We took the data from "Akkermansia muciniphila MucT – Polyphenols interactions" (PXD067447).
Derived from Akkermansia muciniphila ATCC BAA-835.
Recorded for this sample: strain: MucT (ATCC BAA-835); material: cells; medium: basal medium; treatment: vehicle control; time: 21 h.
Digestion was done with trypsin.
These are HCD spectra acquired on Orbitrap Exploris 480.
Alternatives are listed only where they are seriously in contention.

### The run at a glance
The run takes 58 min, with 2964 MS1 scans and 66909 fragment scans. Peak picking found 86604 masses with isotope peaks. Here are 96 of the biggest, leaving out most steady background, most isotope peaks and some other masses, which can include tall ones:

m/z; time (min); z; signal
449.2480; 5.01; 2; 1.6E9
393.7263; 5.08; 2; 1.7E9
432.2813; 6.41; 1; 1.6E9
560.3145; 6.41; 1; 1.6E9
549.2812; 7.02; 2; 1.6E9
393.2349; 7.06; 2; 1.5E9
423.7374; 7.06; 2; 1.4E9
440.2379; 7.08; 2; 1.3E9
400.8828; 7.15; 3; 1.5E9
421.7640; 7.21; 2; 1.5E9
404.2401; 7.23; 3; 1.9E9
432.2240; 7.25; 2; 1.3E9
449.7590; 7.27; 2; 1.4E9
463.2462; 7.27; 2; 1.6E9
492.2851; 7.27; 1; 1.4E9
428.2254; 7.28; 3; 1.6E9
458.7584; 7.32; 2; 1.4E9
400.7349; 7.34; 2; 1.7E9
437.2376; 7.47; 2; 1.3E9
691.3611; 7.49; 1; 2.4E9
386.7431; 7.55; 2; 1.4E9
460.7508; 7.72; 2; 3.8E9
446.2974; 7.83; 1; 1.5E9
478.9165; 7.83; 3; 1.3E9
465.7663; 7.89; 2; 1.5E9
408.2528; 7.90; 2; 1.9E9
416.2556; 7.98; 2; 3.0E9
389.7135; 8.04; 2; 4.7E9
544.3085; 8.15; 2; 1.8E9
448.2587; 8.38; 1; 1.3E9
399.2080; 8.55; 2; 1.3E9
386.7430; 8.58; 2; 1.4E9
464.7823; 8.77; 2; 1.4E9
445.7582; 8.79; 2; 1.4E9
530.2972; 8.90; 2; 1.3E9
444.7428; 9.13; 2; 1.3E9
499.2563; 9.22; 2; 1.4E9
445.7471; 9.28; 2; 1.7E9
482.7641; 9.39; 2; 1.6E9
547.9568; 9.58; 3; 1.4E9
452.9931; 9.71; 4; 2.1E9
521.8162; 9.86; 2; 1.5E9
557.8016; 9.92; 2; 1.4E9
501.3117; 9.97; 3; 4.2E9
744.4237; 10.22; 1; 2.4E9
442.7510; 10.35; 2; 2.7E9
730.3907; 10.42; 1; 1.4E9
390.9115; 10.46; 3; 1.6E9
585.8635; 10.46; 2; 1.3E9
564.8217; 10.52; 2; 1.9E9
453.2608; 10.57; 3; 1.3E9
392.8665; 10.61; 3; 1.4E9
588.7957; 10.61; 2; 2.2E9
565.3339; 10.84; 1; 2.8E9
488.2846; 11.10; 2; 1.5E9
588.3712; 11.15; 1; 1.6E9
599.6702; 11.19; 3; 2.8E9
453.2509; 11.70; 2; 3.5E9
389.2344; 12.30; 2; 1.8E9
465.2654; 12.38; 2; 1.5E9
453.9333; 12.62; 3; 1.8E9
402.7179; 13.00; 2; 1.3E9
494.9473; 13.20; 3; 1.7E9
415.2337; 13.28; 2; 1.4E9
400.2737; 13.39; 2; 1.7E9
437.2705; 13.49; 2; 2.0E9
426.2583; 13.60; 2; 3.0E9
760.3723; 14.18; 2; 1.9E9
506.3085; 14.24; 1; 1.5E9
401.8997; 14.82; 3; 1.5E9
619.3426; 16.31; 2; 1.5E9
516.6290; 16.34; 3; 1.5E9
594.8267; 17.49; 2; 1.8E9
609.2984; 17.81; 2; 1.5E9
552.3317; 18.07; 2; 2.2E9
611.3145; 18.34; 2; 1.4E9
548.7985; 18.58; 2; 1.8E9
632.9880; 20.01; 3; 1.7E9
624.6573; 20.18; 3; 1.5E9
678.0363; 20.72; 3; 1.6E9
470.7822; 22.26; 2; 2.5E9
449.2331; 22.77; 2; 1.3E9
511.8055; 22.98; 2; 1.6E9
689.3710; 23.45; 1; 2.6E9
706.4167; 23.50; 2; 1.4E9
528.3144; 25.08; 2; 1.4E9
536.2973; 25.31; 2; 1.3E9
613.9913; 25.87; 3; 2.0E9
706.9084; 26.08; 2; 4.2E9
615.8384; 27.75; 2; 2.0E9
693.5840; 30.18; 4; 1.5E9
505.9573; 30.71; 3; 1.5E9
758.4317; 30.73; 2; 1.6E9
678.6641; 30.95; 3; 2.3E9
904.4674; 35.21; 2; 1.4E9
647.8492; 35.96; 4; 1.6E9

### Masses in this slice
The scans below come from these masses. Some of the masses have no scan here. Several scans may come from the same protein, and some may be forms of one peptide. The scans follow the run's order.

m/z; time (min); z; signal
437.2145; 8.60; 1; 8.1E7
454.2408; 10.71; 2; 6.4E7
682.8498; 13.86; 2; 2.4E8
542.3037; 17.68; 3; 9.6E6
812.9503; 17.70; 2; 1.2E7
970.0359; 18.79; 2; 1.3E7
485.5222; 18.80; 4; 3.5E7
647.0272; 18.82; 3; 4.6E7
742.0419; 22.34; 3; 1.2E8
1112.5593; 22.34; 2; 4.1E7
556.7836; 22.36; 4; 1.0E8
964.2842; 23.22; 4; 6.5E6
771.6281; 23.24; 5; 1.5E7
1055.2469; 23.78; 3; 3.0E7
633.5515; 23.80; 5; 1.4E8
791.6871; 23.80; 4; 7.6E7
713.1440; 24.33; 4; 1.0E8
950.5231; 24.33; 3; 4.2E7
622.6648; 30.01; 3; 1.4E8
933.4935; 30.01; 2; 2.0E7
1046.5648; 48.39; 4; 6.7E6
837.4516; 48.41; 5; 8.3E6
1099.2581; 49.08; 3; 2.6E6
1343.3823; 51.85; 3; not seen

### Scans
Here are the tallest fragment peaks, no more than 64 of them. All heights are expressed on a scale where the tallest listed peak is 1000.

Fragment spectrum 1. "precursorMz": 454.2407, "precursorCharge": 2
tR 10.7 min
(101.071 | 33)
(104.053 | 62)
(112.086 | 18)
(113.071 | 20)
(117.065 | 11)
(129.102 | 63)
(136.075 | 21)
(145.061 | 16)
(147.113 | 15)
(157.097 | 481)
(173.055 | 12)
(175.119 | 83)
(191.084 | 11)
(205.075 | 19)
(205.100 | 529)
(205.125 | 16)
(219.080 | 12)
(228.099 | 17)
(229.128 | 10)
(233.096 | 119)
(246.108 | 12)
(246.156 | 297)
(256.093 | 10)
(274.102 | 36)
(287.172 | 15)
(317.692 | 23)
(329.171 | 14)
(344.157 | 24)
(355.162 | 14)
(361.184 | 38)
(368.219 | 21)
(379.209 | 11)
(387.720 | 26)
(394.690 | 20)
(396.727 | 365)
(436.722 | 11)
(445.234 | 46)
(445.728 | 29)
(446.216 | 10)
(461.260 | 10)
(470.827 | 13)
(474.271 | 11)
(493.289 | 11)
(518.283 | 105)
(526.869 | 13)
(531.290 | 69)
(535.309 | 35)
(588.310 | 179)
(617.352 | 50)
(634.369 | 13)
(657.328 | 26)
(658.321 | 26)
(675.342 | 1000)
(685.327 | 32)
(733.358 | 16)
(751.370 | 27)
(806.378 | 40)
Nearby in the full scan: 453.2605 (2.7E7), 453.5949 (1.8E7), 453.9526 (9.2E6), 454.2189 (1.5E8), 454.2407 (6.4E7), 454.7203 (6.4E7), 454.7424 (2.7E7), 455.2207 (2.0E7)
Ion assignments: [(175.119, "y1 +R"), (535.309, "y4 +GFR"), (634.369, "y5 +V"), (317.692, "y5++"), (368.219, "y6++ +T"), (396.727, "y7++ +G"), (173.055, "b2 +DG"), (274.102, "b3 +T"), (733.358, "b7"), (461.260, "y3-NH3"), (518.283, "y4-NH3"), (617.352, "y5-NH3"), (387.720, "y7-H2O++"), (256.093, "b3-H2O"), (355.162, "b4-H2O"), (145.061, "a2"), (246.108, "a3"), (445.234, "prec-H2O++"), (445.728, "prec-NH3++"), (112.086, "imm(R-NH3)")]
Assignment: DGTVGFRR, probability 98%
From: Beta-hexosaminidase Amuc_2136 (Amuc_2136, B2UPR7)
Probably co-isolated: TMSGGIDAR/2 at m/z 454.22, with b2 233.096, y2 246.156, y3 361.184, y5 531.290, y6 588.310, y7 675.342, y8 806.378

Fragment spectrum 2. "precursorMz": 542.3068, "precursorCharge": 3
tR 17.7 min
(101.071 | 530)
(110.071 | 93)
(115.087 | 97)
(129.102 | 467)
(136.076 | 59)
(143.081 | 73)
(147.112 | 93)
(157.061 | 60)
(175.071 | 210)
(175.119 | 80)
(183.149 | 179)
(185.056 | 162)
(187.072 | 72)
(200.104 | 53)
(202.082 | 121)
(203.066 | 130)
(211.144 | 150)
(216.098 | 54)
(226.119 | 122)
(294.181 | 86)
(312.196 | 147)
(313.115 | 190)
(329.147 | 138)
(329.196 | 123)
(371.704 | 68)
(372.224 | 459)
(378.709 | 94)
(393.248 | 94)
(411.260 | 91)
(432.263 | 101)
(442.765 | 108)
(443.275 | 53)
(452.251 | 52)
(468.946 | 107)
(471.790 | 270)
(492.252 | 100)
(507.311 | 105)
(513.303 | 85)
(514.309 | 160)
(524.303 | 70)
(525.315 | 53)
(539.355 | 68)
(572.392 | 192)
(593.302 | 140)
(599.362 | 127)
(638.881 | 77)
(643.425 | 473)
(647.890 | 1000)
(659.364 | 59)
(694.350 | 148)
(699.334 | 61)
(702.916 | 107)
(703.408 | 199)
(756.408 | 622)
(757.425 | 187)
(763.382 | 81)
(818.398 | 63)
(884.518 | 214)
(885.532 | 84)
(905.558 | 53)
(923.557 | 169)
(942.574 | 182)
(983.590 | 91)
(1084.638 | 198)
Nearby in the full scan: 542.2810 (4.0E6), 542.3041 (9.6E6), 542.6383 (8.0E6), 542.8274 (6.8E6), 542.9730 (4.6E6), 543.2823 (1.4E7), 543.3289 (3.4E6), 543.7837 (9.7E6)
Ion assignments: [(147.112, "y1 +K"), (372.224, "y3 +PQ"), (659.364, "y6 +SSL"), (884.518, "y8 +KP"), (442.765, "y8++"), (983.590, "y9 +V"), (1084.638, "y10 +T"), (599.362, "y11++ +L"), (647.890, "y12++ +P"), (432.263, "y12+++"), (203.066, "b2 +DS"), (129.102, "y1-H2O"), (638.881, "y12-H2O++"), (702.916, "y13-H2O++"), (703.408, "y13-NH3++"), (185.056, "b2-H2O"), (313.115, "b3-H2O"), (175.071, "a2"), (411.260, "PLTV internal"), (539.355, "PLTVK internal"), (101.071, "imm(Q)")]
Assignment: DSQPLTVKPSSLPQK, probability 90%
From: Beta-hexosaminidase Amuc_2136 (Amuc_2136, B2UPR7)
Probably co-isolated: AAGEIAGLKVR/2 at m/z 542.83, with b2 143.081, y1 175.119, b3 200.104, b4 329.147, y6 643.425, y9 942.574

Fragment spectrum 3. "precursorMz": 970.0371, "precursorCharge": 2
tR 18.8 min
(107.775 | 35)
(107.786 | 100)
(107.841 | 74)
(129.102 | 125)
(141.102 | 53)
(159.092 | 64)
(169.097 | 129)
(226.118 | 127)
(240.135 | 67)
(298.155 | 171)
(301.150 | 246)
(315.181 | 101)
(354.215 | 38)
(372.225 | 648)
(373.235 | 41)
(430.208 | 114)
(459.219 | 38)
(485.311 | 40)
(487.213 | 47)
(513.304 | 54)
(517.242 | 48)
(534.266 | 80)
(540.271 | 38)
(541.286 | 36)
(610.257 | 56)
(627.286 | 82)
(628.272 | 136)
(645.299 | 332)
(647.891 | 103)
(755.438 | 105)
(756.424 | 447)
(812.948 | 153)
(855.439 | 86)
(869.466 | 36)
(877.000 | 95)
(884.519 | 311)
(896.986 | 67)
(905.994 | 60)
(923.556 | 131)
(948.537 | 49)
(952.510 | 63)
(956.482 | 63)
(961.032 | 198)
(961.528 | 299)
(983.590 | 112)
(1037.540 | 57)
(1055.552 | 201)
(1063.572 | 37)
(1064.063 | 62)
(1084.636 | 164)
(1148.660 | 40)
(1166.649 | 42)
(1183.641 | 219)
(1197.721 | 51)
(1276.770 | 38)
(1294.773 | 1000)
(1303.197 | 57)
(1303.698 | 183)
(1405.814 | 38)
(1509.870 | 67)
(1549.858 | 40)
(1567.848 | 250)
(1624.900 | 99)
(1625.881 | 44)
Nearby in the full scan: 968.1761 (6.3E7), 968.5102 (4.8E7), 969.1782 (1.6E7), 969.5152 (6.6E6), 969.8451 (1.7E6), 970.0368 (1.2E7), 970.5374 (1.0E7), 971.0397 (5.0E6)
Relative to scan 2, the neutral mass is about 314.16 Da heavier. Shared peaks include that scan's y3, y8, y9, y10 and y12++.
Ion assignments: [(372.225, "y3 +PQK"), (485.311, "y4 +L"), (756.424, "y7 +PSS"), (884.519, "y8 +K"), (983.590, "y9 +V"), (1084.636, "y10 +T"), (1197.721, "y11 +L"), (1294.773, "y12 +P"), (647.891, "y12++"), (1509.870, "y14 +SQ"), (755.438, "y14++"), (1624.900, "y15 +D"), (812.948, "y15++"), (877.000, "y16++ +K"), (315.181, "b2 +WK"), (430.208, "b3 +D"), (517.242, "b4 +S"), (645.299, "b5 +Q"), (855.439, "b7 +PL"), (956.482, "b8 +T"), (1055.552, "b9 +V"), (1183.641, "b10 +K"), (1567.848, "b14"), (896.986, "b16++ +PQ"), (129.102, "y1-H2O"), (354.215, "y3-H2O"), (1276.770, "y12-H2O"), (1405.814, "y13-NH3"), (298.155, "b2-NH3"), (627.286, "b5-H2O"), (628.272, "b5-NH3"), (1037.540, "b9-H2O"), (961.032, "prec-H2O++"), (961.528, "prec-NH3++"), (226.118, "QP internal"), (459.219, "KDSQ internal"), (159.092, "imm(W)")]
Assignment: WKDSQPLTVKPSSLPQK, probability 99%
From: Beta-hexosaminidase Amuc_2136 (Amuc_2136, B2UPR7)

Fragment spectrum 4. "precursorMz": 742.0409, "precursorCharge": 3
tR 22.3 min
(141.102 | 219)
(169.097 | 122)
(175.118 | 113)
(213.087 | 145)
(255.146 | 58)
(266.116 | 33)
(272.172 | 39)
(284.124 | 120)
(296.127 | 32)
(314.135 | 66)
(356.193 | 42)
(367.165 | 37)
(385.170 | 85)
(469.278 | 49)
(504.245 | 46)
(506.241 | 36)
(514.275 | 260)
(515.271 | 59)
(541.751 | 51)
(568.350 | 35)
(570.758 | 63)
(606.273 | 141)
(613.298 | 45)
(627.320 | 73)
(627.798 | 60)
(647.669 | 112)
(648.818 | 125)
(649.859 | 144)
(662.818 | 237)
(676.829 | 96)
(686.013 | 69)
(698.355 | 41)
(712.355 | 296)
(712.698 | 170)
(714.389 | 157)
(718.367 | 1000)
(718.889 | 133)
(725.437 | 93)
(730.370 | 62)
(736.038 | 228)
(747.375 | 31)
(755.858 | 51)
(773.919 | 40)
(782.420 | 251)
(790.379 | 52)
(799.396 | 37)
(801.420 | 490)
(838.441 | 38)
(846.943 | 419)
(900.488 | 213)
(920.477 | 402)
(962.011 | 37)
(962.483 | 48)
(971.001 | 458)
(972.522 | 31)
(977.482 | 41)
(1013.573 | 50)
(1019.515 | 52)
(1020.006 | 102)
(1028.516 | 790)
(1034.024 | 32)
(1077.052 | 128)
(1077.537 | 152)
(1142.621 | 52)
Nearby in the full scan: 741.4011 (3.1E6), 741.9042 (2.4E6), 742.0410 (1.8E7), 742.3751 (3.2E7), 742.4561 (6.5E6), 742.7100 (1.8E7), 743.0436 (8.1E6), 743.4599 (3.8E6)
Ion assignments: [(175.118, "y1 +R"), (272.172, "y2 +P"), (514.275, "y5 +GNA"), (714.389, "y7 +SI"), (801.420, "y8 +S"), (900.488, "y9 +V"), (1013.573, "y10 +L"), (1142.621, "y11 +E"), (649.859, "y12++ +R"), (782.420, "y14++ +QH"), (846.943, "y15++ +E"), (920.477, "y16++ +F"), (971.001, "y17++ +T"), (647.669, "y17+++"), (1028.516, "y18++ +D"), (686.013, "y18+++"), (1077.052, "y19++ +P"), (718.367, "y19+++"), (169.097, "b2 +AP"), (284.124, "b3 +D"), (385.170, "b4 +T"), (541.751, "b9++"), (606.273, "b10++ +E"), (662.818, "b11++ +L"), (712.355, "b12++ +V"), (755.858, "b13++ +S"), (255.146, "y2-NH3"), (962.483, "y17-NH3++"), (1019.515, "y18-H2O++"), (1020.006, "y18-NH3++"), (266.116, "b3-H2O"), (367.165, "b4-H2O"), (790.379, "b14-H2O++"), (141.102, "a2"), (736.038, "prec-H2O+++"), (213.087, "PD internal"), (296.127, "PDT-H2O internal"), (314.135, "PDT internal"), (356.193, "IGNA internal")]
Assignment: APDTFEQHRELVSSIGNAPR, probability 99%
From: Beta-hexosaminidase Amuc_2136 (Amuc_2136, B2UPR7)

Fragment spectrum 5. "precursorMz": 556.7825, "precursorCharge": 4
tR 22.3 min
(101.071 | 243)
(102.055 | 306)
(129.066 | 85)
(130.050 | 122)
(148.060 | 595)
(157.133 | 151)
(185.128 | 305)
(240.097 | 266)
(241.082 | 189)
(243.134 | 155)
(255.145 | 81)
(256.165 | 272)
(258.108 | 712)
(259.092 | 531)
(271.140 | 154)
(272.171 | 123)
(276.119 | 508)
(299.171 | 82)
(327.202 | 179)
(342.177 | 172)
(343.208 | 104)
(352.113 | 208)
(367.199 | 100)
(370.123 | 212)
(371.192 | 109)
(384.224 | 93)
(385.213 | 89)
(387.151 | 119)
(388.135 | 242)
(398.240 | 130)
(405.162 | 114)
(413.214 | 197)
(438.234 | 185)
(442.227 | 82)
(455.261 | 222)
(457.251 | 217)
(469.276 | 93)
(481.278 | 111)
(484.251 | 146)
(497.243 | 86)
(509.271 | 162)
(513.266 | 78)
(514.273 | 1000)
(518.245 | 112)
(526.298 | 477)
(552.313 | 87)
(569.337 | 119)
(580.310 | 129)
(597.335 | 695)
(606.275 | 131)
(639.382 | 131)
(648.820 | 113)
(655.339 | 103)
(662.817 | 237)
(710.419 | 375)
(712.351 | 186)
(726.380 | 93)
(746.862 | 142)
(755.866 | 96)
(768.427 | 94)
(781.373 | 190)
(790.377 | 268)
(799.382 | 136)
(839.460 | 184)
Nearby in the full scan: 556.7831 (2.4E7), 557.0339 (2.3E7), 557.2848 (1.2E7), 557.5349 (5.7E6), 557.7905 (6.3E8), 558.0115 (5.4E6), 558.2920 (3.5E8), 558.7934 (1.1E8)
The same neutral mass as scan 4, in a different charge state and at about the same time. Recurring here: that scan's b10++, b11++, b12++, b13++, y2 and y5.
Ion assignments: [(272.171, "y2 +PR"), (343.208, "y3 +A"), (457.251, "y4 +N"), (514.273, "y5 +G"), (606.275, "b10++"), (662.817, "b11++ +L"), (712.351, "b12++ +V"), (755.866, "b13++ +S"), (799.382, "b14++ +S"), (255.145, "y2-NH3"), (497.243, "y5-NH3"), (746.862, "b13-H2O++"), (790.377, "b14-H2O++"), (101.071, "imm(Q)"), (102.055, "imm(E)")]
Assignment: APDTFEQHRELVSSIGNAPR, probability 90%
From: Beta-hexosaminidase Amuc_2136 (Amuc_2136, B2UPR7)

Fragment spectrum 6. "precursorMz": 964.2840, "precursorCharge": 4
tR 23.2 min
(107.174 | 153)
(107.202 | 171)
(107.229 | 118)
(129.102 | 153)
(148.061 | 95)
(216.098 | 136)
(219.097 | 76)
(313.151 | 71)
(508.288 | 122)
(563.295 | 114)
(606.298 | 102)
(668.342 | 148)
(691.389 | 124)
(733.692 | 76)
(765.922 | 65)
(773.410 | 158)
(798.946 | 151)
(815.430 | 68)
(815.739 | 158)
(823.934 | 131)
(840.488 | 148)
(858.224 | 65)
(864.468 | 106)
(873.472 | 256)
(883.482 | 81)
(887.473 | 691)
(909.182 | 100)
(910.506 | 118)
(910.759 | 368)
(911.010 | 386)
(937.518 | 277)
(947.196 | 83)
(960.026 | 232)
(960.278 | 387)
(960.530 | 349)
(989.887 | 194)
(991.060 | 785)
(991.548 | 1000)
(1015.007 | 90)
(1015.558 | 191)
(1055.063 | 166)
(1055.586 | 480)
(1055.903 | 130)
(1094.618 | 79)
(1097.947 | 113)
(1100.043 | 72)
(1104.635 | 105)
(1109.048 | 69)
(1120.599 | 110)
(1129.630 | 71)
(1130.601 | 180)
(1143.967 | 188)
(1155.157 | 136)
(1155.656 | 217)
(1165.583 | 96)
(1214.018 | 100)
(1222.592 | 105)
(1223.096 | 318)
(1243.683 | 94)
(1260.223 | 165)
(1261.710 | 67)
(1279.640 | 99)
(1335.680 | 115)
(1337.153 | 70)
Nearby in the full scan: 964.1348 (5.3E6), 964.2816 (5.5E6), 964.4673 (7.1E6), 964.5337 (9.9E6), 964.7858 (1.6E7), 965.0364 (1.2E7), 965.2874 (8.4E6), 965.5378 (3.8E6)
Ion assignments: [(606.298, "y5"), (887.473, "y8 +PAL"), (1015.558, "y9 +K"), (508.288, "y9++"), (1130.601, "y10 +D"), (1243.683, "y11 +L"), (798.946, "y14++ +PQK"), (991.060, "y18++"), (1104.635, "y20++ +VK"), (1155.157, "y21++ +T"), (1260.223, "y23++ +PL"), (840.488, "y23+++"), (1097.947, "y29+++"), (910.506, "y32++++ +PLH"), (216.098, "b2 +TN"), (313.151, "b3 +P"), (563.295, "b5 +LH"), (691.389, "b6 +K"), (1120.599, "b9 +WKD"), (1335.680, "b11 +SQ"), (668.342, "b11++"), (773.410, "b13++ +PL"), (823.934, "b14++ +T"), (873.472, "b15++ +V"), (937.518, "b16++ +K"), (1129.630, "b20++"), (947.196, "b25+++"), (989.887, "b26+++ +K"), (815.430, "b14-NH3++"), (864.468, "b15-H2O++"), (960.026, "prec-NH3++++"), (910.759, "y32++++ 13C"), (911.010, "y32++++ 13C2"), (960.278, "prec-NH3++++ 13C"), (960.530, "prec-NH3++++ 13C2"), (1155.656, "y21++ 13C")]
Assignment: TNPLHKWKDSQPLTVKPSSLPQKLDKPALGPNYR, probability 90%
From: Beta-hexosaminidase Amuc_2136 (Amuc_2136, B2UPR7)

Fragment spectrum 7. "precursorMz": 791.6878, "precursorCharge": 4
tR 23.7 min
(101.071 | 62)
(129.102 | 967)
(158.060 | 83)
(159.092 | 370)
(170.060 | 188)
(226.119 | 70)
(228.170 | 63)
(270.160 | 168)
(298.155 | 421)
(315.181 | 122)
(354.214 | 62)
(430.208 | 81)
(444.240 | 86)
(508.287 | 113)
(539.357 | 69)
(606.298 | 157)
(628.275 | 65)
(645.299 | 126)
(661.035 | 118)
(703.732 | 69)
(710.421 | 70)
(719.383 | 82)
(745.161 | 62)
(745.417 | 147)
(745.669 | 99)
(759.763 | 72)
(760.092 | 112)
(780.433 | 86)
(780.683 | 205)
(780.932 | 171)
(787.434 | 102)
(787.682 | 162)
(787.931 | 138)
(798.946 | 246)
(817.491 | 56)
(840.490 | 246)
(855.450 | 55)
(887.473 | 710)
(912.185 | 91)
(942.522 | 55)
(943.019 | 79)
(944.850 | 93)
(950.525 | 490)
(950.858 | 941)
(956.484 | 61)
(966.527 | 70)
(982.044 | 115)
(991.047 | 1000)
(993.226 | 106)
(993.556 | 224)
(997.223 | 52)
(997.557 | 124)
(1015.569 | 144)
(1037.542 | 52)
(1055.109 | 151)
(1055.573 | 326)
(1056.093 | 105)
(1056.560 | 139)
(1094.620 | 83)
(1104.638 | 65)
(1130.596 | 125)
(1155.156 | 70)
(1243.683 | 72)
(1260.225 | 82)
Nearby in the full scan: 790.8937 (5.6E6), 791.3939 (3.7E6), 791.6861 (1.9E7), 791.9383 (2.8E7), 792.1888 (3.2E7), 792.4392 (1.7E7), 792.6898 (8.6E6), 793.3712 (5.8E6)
Against scan 6, this peptide measures about 690.38 Da lighter. The peaks in common include scan 6's y10, y11, y14++, y18++, y20++, y21++, y23++ and y23+++. Shifted by that mass, divided by the ion's charge: scan 6's b9 to 430.208 (b3 here), b11 to 645.299 (b5 here), b26+++ to 759.763 (b20+++ here).
Ion assignments: [(606.298, "y5"), (719.383, "y6 +L"), (887.473, "y8 +PA"), (444.240, "y8++"), (1015.569, "y9 +K"), (508.287, "y9++"), (1130.596, "y10 +D"), (1243.683, "y11 +L"), (798.946, "y14++ +PQK"), (942.522, "y17++ +SSL"), (991.047, "y18++ +P"), (661.035, "y18+++"), (1055.109, "y19++ +K"), (703.732, "y19+++"), (1104.638, "y20++ +V"), (1155.156, "y21++ +T"), (1260.225, "y23++ +PL"), (840.490, "y23+++"), (912.185, "y25+++ +SQ"), (950.525, "y26+++ +D"), (993.226, "y27+++ +K"), (315.181, "b2 +WK"), (430.208, "b3 +D"), (645.299, "b5 +SQ"), (956.484, "b8 +PLT"), (759.763, "b20+++"), (997.223, "b27+++"), (982.044, "y18-H2O++"), (298.155, "b2-NH3"), (628.275, "b5-NH3"), (1037.542, "b9-H2O"), (787.434, "prec-NH3++++"), (226.119, "QP internal"), (228.170, "VK internal"), (354.214, "PQK internal"), (539.357, "PLTVK internal"), (710.421, "PQKLDK internal"), (101.071, "imm(Q)"), (159.092, "imm(W)"), (760.092, "b20+++ 13C"), (787.682, "prec-NH3++++ 13C"), (787.931, "prec-NH3++++ 13C2"), (943.019, "y17++ 13C"), (950.858, "y26+++ 13C"), (993.556, "y27+++ 13C"), (997.557, "b27+++ 13C")]
Assignment: WKDSQPLTVKPSSLPQKLDKPALGPNYR, probability 99%
From: Beta-hexosaminidase Amuc_2136 (Amuc_2136, B2UPR7)

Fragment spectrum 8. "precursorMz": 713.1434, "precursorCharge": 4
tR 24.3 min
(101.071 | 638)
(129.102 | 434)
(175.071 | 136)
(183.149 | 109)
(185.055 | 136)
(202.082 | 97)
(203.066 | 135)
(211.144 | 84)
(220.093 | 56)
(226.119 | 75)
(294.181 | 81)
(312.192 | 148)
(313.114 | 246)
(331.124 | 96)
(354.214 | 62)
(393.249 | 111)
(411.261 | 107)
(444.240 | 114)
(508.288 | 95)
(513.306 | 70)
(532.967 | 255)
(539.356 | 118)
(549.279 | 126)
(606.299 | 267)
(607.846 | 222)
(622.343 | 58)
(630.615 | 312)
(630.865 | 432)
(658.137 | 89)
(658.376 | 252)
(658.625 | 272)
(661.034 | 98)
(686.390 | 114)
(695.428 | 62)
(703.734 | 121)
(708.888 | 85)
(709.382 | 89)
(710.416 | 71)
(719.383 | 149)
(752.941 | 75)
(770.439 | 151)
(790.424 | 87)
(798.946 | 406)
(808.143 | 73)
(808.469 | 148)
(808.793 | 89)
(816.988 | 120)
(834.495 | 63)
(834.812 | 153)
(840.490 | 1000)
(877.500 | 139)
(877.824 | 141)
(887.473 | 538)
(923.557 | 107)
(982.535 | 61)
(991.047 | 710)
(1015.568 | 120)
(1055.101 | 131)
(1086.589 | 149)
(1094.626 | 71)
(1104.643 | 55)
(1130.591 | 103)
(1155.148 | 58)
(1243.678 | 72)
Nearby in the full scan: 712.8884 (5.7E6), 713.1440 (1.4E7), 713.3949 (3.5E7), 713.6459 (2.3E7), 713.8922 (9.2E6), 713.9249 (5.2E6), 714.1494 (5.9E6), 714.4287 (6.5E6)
Against scan 7, the neutral mass is about 314.18 Da lighter. The peaks in common include scan 7's y11, y14++, y18++, y18+++, y19++, y19+++, y21++ and y23+++. Moved by the same mass: scan 7's b5 to 331.124 (b3 here).
Ion assignments: [(549.279, "y4"), (606.299, "y5 +G"), (719.383, "y6 +L"), (790.424, "y7 +A"), (887.473, "y8 +P"), (444.240, "y8++"), (1015.568, "y9 +K"), (508.288, "y9++"), (1130.591, "y10 +D"), (1243.678, "y11 +L"), (622.343, "y11++"), (686.390, "y12++ +K"), (798.946, "y14++ +PQ"), (532.967, "y14+++"), (991.047, "y18++"), (661.034, "y18+++"), (1055.101, "y19++ +K"), (703.734, "y19+++"), (1155.148, "y21++ +TV"), (770.439, "y21+++"), (840.490, "y23+++ +PL"), (630.615, "y23++++"), (203.066, "b2 +DS"), (331.124, "b3 +Q"), (982.535, "y18-NH3++"), (185.055, "b2-H2O"), (313.114, "b3-H2O"), (175.071, "a2"), (708.888, "prec-NH3++++"), (183.149, "PL-CO internal"), (211.144, "PL internal"), (226.119, "QP internal"), (294.181, "PLT-H2O internal"), (312.192, "PLT internal"), (354.214, "PQK internal"), (411.261, "PLTV internal"), (539.356, "PLTVK internal"), (710.416, "PQKLDK internal"), (101.071, "imm(Q)"), (630.865, "y23++++ 13C")]
Assignment: DSQPLTVKPSSLPQKLDKPALGPNYR, probability 99%
From: Beta-hexosaminidase Amuc_2136 (Amuc_2136, B2UPR7)

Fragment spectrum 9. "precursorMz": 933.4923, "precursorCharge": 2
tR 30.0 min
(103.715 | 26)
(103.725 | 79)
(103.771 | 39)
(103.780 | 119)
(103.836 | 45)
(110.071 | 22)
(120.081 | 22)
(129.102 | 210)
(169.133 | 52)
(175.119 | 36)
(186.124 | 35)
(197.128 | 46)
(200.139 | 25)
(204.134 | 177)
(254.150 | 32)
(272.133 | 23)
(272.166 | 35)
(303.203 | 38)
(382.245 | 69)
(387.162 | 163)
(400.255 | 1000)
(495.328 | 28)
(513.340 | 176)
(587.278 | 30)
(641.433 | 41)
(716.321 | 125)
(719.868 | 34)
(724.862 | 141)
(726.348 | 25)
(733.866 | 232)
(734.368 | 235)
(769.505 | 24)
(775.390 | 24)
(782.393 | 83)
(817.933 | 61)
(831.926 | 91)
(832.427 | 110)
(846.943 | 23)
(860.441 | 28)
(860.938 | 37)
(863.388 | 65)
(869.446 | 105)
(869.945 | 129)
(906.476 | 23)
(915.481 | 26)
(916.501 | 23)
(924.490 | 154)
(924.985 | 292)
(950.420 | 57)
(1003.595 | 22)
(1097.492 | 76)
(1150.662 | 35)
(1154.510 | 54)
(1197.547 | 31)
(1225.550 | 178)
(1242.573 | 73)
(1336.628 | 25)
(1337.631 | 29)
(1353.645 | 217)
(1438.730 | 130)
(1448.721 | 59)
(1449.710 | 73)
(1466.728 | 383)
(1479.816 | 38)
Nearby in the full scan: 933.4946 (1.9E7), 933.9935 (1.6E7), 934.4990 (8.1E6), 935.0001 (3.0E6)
Ion assignments: [(204.134, "y2 +GK"), (303.203, "y3 +V"), (400.255, "y4 +P"), (513.340, "y5 +L"), (641.433, "y6 +K"), (1003.595, "y10"), (1150.662, "y11 +F"), (1479.816, "y14 +SLE"), (272.133, "b2 +RD"), (387.162, "b3 +D"), (587.278, "b5 +SL"), (716.321, "b6 +E"), (863.388, "b7 +F"), (950.420, "b8 +S"), (1097.492, "b9 +F"), (1154.510, "b10 +G"), (1225.550, "b11 +A"), (1353.645, "b12 +K"), (1466.728, "b13 +L"), (733.866, "b13++"), (782.393, "b14++ +P"), (831.926, "b15++ +V"), (860.441, "b16++ +G"), (129.102, "y1-H2O"), (186.124, "y2-H2O"), (382.245, "y4-H2O"), (1336.628, "b12-NH3"), (1448.721, "b13-H2O"), (1449.710, "b13-NH3"), (724.862, "b13-H2O++"), (1197.547, "a11"), (1438.730, "a13"), (924.490, "prec-H2O++"), (924.985, "prec-NH3++"), (169.133, "PV-CO internal"), (197.128, "PV internal"), (200.139, "AK internal"), (254.150, "PVG internal"), (120.081, "imm(F)"), (734.368, "b13++ 13C"), (832.427, "b15++ 13C"), (860.938, "b16++ 13C"), (1337.631, "b12-NH3 13C")]
Assignment: RDDSLEFSFGAKLPVGK, probability 99%
From: Beta-hexosaminidase Amuc_2136 (Amuc_2136, B2UPR7)

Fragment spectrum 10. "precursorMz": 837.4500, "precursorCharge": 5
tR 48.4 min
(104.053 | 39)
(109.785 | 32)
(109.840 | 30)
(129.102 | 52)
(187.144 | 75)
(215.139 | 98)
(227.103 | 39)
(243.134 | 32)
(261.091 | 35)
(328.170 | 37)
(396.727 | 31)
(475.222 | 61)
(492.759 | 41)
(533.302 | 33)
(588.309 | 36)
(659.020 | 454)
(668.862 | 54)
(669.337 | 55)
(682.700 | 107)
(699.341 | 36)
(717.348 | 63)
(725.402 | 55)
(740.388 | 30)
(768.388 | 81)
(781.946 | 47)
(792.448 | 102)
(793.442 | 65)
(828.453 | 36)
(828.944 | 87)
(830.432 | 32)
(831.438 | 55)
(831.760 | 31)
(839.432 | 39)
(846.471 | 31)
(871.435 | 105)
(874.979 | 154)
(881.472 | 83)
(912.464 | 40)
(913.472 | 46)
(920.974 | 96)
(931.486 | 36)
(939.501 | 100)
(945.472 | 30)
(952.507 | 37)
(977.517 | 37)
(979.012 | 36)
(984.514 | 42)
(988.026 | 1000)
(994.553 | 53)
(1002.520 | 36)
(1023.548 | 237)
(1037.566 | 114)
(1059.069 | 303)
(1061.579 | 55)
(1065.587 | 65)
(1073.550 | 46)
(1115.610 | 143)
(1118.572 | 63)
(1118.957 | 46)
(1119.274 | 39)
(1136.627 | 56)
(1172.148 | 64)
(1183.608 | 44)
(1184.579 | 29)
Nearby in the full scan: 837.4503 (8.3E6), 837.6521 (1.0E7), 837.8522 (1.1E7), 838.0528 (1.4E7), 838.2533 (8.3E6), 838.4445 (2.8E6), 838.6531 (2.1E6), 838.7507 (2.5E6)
Ion assignments: [(792.448, "y7"), (396.727, "y7++"), (668.862, "y12++"), (725.402, "y13++ +L"), (781.946, "y14++ +L"), (846.471, "y15++ +E"), (874.979, "y16++ +G"), (939.501, "y17++ +E"), (988.026, "y18++ +P"), (659.020, "y18+++"), (1023.548, "y19++ +A"), (682.700, "y19+++"), (1059.069, "y20++ +A"), (1115.610, "y21++ +L"), (1172.148, "y22++ +L"), (1037.566, "y29+++"), (215.139, "b2 +LT"), (475.222, "b4 +ME"), (588.309, "b5 +L"), (717.348, "b6 +E"), (830.432, "b7 +L"), (931.486, "b8 +T"), (1002.520, "b9 +A"), (1073.550, "b10 +A"), (871.435, "b16++"), (920.974, "b17++ +V"), (977.517, "b18++ +L"), (979.012, "y18-H2O++"), (328.170, "b3-H2O"), (699.341, "b6-H2O"), (913.472, "b8-H2O"), (984.514, "b9-H2O"), (912.464, "b17-NH3++"), (187.144, "a2"), (227.103, "PE internal"), (243.134, "EL internal"), (261.091, "ME internal"), (104.053, "imm(M)")]
Assignment: LTMELELTAAPEGKEQVLLAAPEGELLAVMKDGTVGFRR, probability 99%
From: Beta-hexosaminidase Amuc_2136 (Amuc_2136, B2UPR7)

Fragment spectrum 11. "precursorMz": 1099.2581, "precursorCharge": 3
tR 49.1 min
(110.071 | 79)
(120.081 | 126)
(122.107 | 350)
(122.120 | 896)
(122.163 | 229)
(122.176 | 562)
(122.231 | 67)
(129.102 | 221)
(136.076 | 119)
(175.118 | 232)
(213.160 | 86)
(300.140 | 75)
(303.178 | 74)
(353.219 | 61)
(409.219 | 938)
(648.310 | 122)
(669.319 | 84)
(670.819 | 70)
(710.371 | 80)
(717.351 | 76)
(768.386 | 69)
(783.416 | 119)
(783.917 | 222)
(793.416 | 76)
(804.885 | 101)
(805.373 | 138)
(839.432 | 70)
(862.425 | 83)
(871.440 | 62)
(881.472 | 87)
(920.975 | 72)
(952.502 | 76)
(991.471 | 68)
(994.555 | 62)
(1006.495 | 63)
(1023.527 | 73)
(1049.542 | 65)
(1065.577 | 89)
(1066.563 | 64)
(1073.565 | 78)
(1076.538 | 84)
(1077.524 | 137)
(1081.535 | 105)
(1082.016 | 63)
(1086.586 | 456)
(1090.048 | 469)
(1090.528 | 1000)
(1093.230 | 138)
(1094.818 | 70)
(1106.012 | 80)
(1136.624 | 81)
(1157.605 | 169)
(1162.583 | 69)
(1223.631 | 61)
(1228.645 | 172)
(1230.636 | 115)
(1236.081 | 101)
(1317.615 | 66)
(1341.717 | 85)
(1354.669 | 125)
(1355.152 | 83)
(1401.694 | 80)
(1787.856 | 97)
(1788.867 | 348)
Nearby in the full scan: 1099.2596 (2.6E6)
Ion assignments: [(1086.586, "y10"), (1157.605, "y11 +A"), (1228.645, "y12 +A"), (717.351, "b6"), (1073.565, "b10"), (871.440, "b16++"), (920.975, "b17++ +V"), (129.102, "y1-H2O"), (862.425, "b16-H2O++"), (1093.230, "prec-NH3+++")]
Assignment: LTMELELTAAPEGKEQVLLAAPEGELLAVMK via the M+1 peak, probability 60%; or none of these, probability 40%
From: Beta-hexosaminidase Amuc_2136 (Amuc_2136, B2UPR7), if the peptide is right

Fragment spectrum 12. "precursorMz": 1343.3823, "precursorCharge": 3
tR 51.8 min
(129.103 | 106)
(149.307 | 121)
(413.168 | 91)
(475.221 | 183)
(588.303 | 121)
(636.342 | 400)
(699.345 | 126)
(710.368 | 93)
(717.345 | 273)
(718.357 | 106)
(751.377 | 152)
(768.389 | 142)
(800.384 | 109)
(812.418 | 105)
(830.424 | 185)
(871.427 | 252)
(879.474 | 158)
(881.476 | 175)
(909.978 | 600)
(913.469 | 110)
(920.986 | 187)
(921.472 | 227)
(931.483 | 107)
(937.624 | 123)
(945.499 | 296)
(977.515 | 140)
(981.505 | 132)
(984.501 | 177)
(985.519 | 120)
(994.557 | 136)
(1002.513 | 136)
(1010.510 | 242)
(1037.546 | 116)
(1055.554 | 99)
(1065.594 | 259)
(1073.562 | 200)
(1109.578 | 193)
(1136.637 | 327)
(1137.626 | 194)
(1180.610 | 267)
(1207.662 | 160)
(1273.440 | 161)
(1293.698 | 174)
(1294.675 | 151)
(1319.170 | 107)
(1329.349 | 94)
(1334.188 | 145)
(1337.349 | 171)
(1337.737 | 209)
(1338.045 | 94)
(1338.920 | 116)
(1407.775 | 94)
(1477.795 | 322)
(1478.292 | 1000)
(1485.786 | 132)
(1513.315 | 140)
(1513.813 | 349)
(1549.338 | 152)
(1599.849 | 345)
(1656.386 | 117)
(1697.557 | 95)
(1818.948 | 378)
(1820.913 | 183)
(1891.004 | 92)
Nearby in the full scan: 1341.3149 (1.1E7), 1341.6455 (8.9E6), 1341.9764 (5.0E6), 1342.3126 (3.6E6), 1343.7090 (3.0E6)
Ion assignments: [(636.342, "y6"), (751.377, "y7 +D"), (879.474, "y8 +K"), (1010.510, "y9 +M"), (1109.578, "y10 +V"), (1180.610, "y11 +A"), (1293.698, "y12 +L"), (1818.948, "y17"), (909.978, "y17++"), (945.499, "y18++ +A"), (1037.546, "y20++ +LA"), (1207.662, "y23++ +QVL"), (1477.795, "y28++"), (1513.315, "y29++ +A"), (475.221, "b4"), (588.303, "b5 +L"), (717.345, "b6 +E"), (830.424, "b7 +L"), (931.483, "b8 +T"), (1002.513, "b9 +A"), (1073.562, "b10 +A"), (871.427, "b16++"), (920.986, "b17++ +V"), (977.515, "b18++ +L"), (699.345, "b6-H2O"), (812.418, "b7-H2O"), (913.469, "b8-H2O"), (984.501, "b9-H2O"), (1055.554, "b10-H2O"), (1337.349, "prec-NH3+++"), (413.168, "PEGE internal"), (1478.292, "y28++ 13C"), (1513.813, "y29++ 13C")]
Assignment: LTMELELTAAPEGKEQVLLAAPEGELLAVMKDGTVGFR via the M+1 peak, probability 55%; or LTMELELTAAPEGKEQ(+0.98)VLLAAPEGELLAVMKDGTVGFR, probability 15%; or none of these, probability 30%
From: Beta-hexosaminidase Amuc_2136 (Amuc_2136, B2UPR7), if the peptide is right

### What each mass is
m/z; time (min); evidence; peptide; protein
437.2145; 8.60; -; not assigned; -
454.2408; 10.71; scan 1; DGTVGFRR; Amuc_2136
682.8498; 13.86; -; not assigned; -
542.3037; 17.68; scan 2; DSQPLTVKPSSLPQK; Amuc_2136
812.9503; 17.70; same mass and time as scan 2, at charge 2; DSQPLTVKPSSLPQK; Amuc_2136
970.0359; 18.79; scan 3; WKDSQPLTVKPSSLPQK; Amuc_2136
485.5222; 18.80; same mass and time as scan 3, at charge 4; WKDSQPLTVKPSSLPQK; Amuc_2136
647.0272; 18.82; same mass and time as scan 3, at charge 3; WKDSQPLTVKPSSLPQK; Amuc_2136
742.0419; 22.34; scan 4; APDTFEQHRELVSSIGNAPR; Amuc_2136
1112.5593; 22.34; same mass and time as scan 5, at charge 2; APDTFEQHRELVSSIGNAPR; Amuc_2136
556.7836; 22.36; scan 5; APDTFEQHRELVSSIGNAPR; Amuc_2136
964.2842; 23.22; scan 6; TNPLHKWKDSQPLTVKPSSLPQKLDKPALGPNYR; Amuc_2136
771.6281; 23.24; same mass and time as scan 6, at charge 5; TNPLHKWKDSQPLTVKPSSLPQKLDKPALGPNYR; Amuc_2136
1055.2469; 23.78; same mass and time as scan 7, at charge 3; WKDSQPLTVKPSSLPQKLDKPALGPNYR; Amuc_2136
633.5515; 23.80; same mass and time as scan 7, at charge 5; WKDSQPLTVKPSSLPQKLDKPALGPNYR; Amuc_2136
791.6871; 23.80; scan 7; WKDSQPLTVKPSSLPQKLDKPALGPNYR; Amuc_2136
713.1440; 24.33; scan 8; DSQPLTVKPSSLPQKLDKPALGPNYR; Amuc_2136
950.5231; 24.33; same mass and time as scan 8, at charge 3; DSQPLTVKPSSLPQKLDKPALGPNYR; Amuc_2136
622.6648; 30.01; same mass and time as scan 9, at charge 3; RDDSLEFSFGAKLPVGK; Amuc_2136
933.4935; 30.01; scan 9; RDDSLEFSFGAKLPVGK; Amuc_2136
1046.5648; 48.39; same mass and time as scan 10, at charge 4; LTMELELTAAPEGKEQVLLAAPEGELLAVMKDGTVGFRR; Amuc_2136
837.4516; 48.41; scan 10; LTMELELTAAPEGKEQVLLAAPEGELLAVMKDGTVGFRR; Amuc_2136
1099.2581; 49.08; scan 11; LTMELELTAAPEGKEQVLLAAPEGELLAVMK via the M+1 peak (uncertain); Amuc_2136, if the peptide is right
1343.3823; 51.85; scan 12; LTMELELTAAPEGKEQVLLAAPEGELLAVMKDGTVGFR via the M+1 peak (uncertain); Amuc_2136, if the peptide is right

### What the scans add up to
- Scans 1, 2, 3, 4, 5, 6, 7, 8, 9 and 10: 9 peptides of Beta-hexosaminidase Amuc_2136 (Amuc_2136, B2UPR7). These scans cover residues 573-681 of its 756 residues. Scans 11 and 12 may belong here too.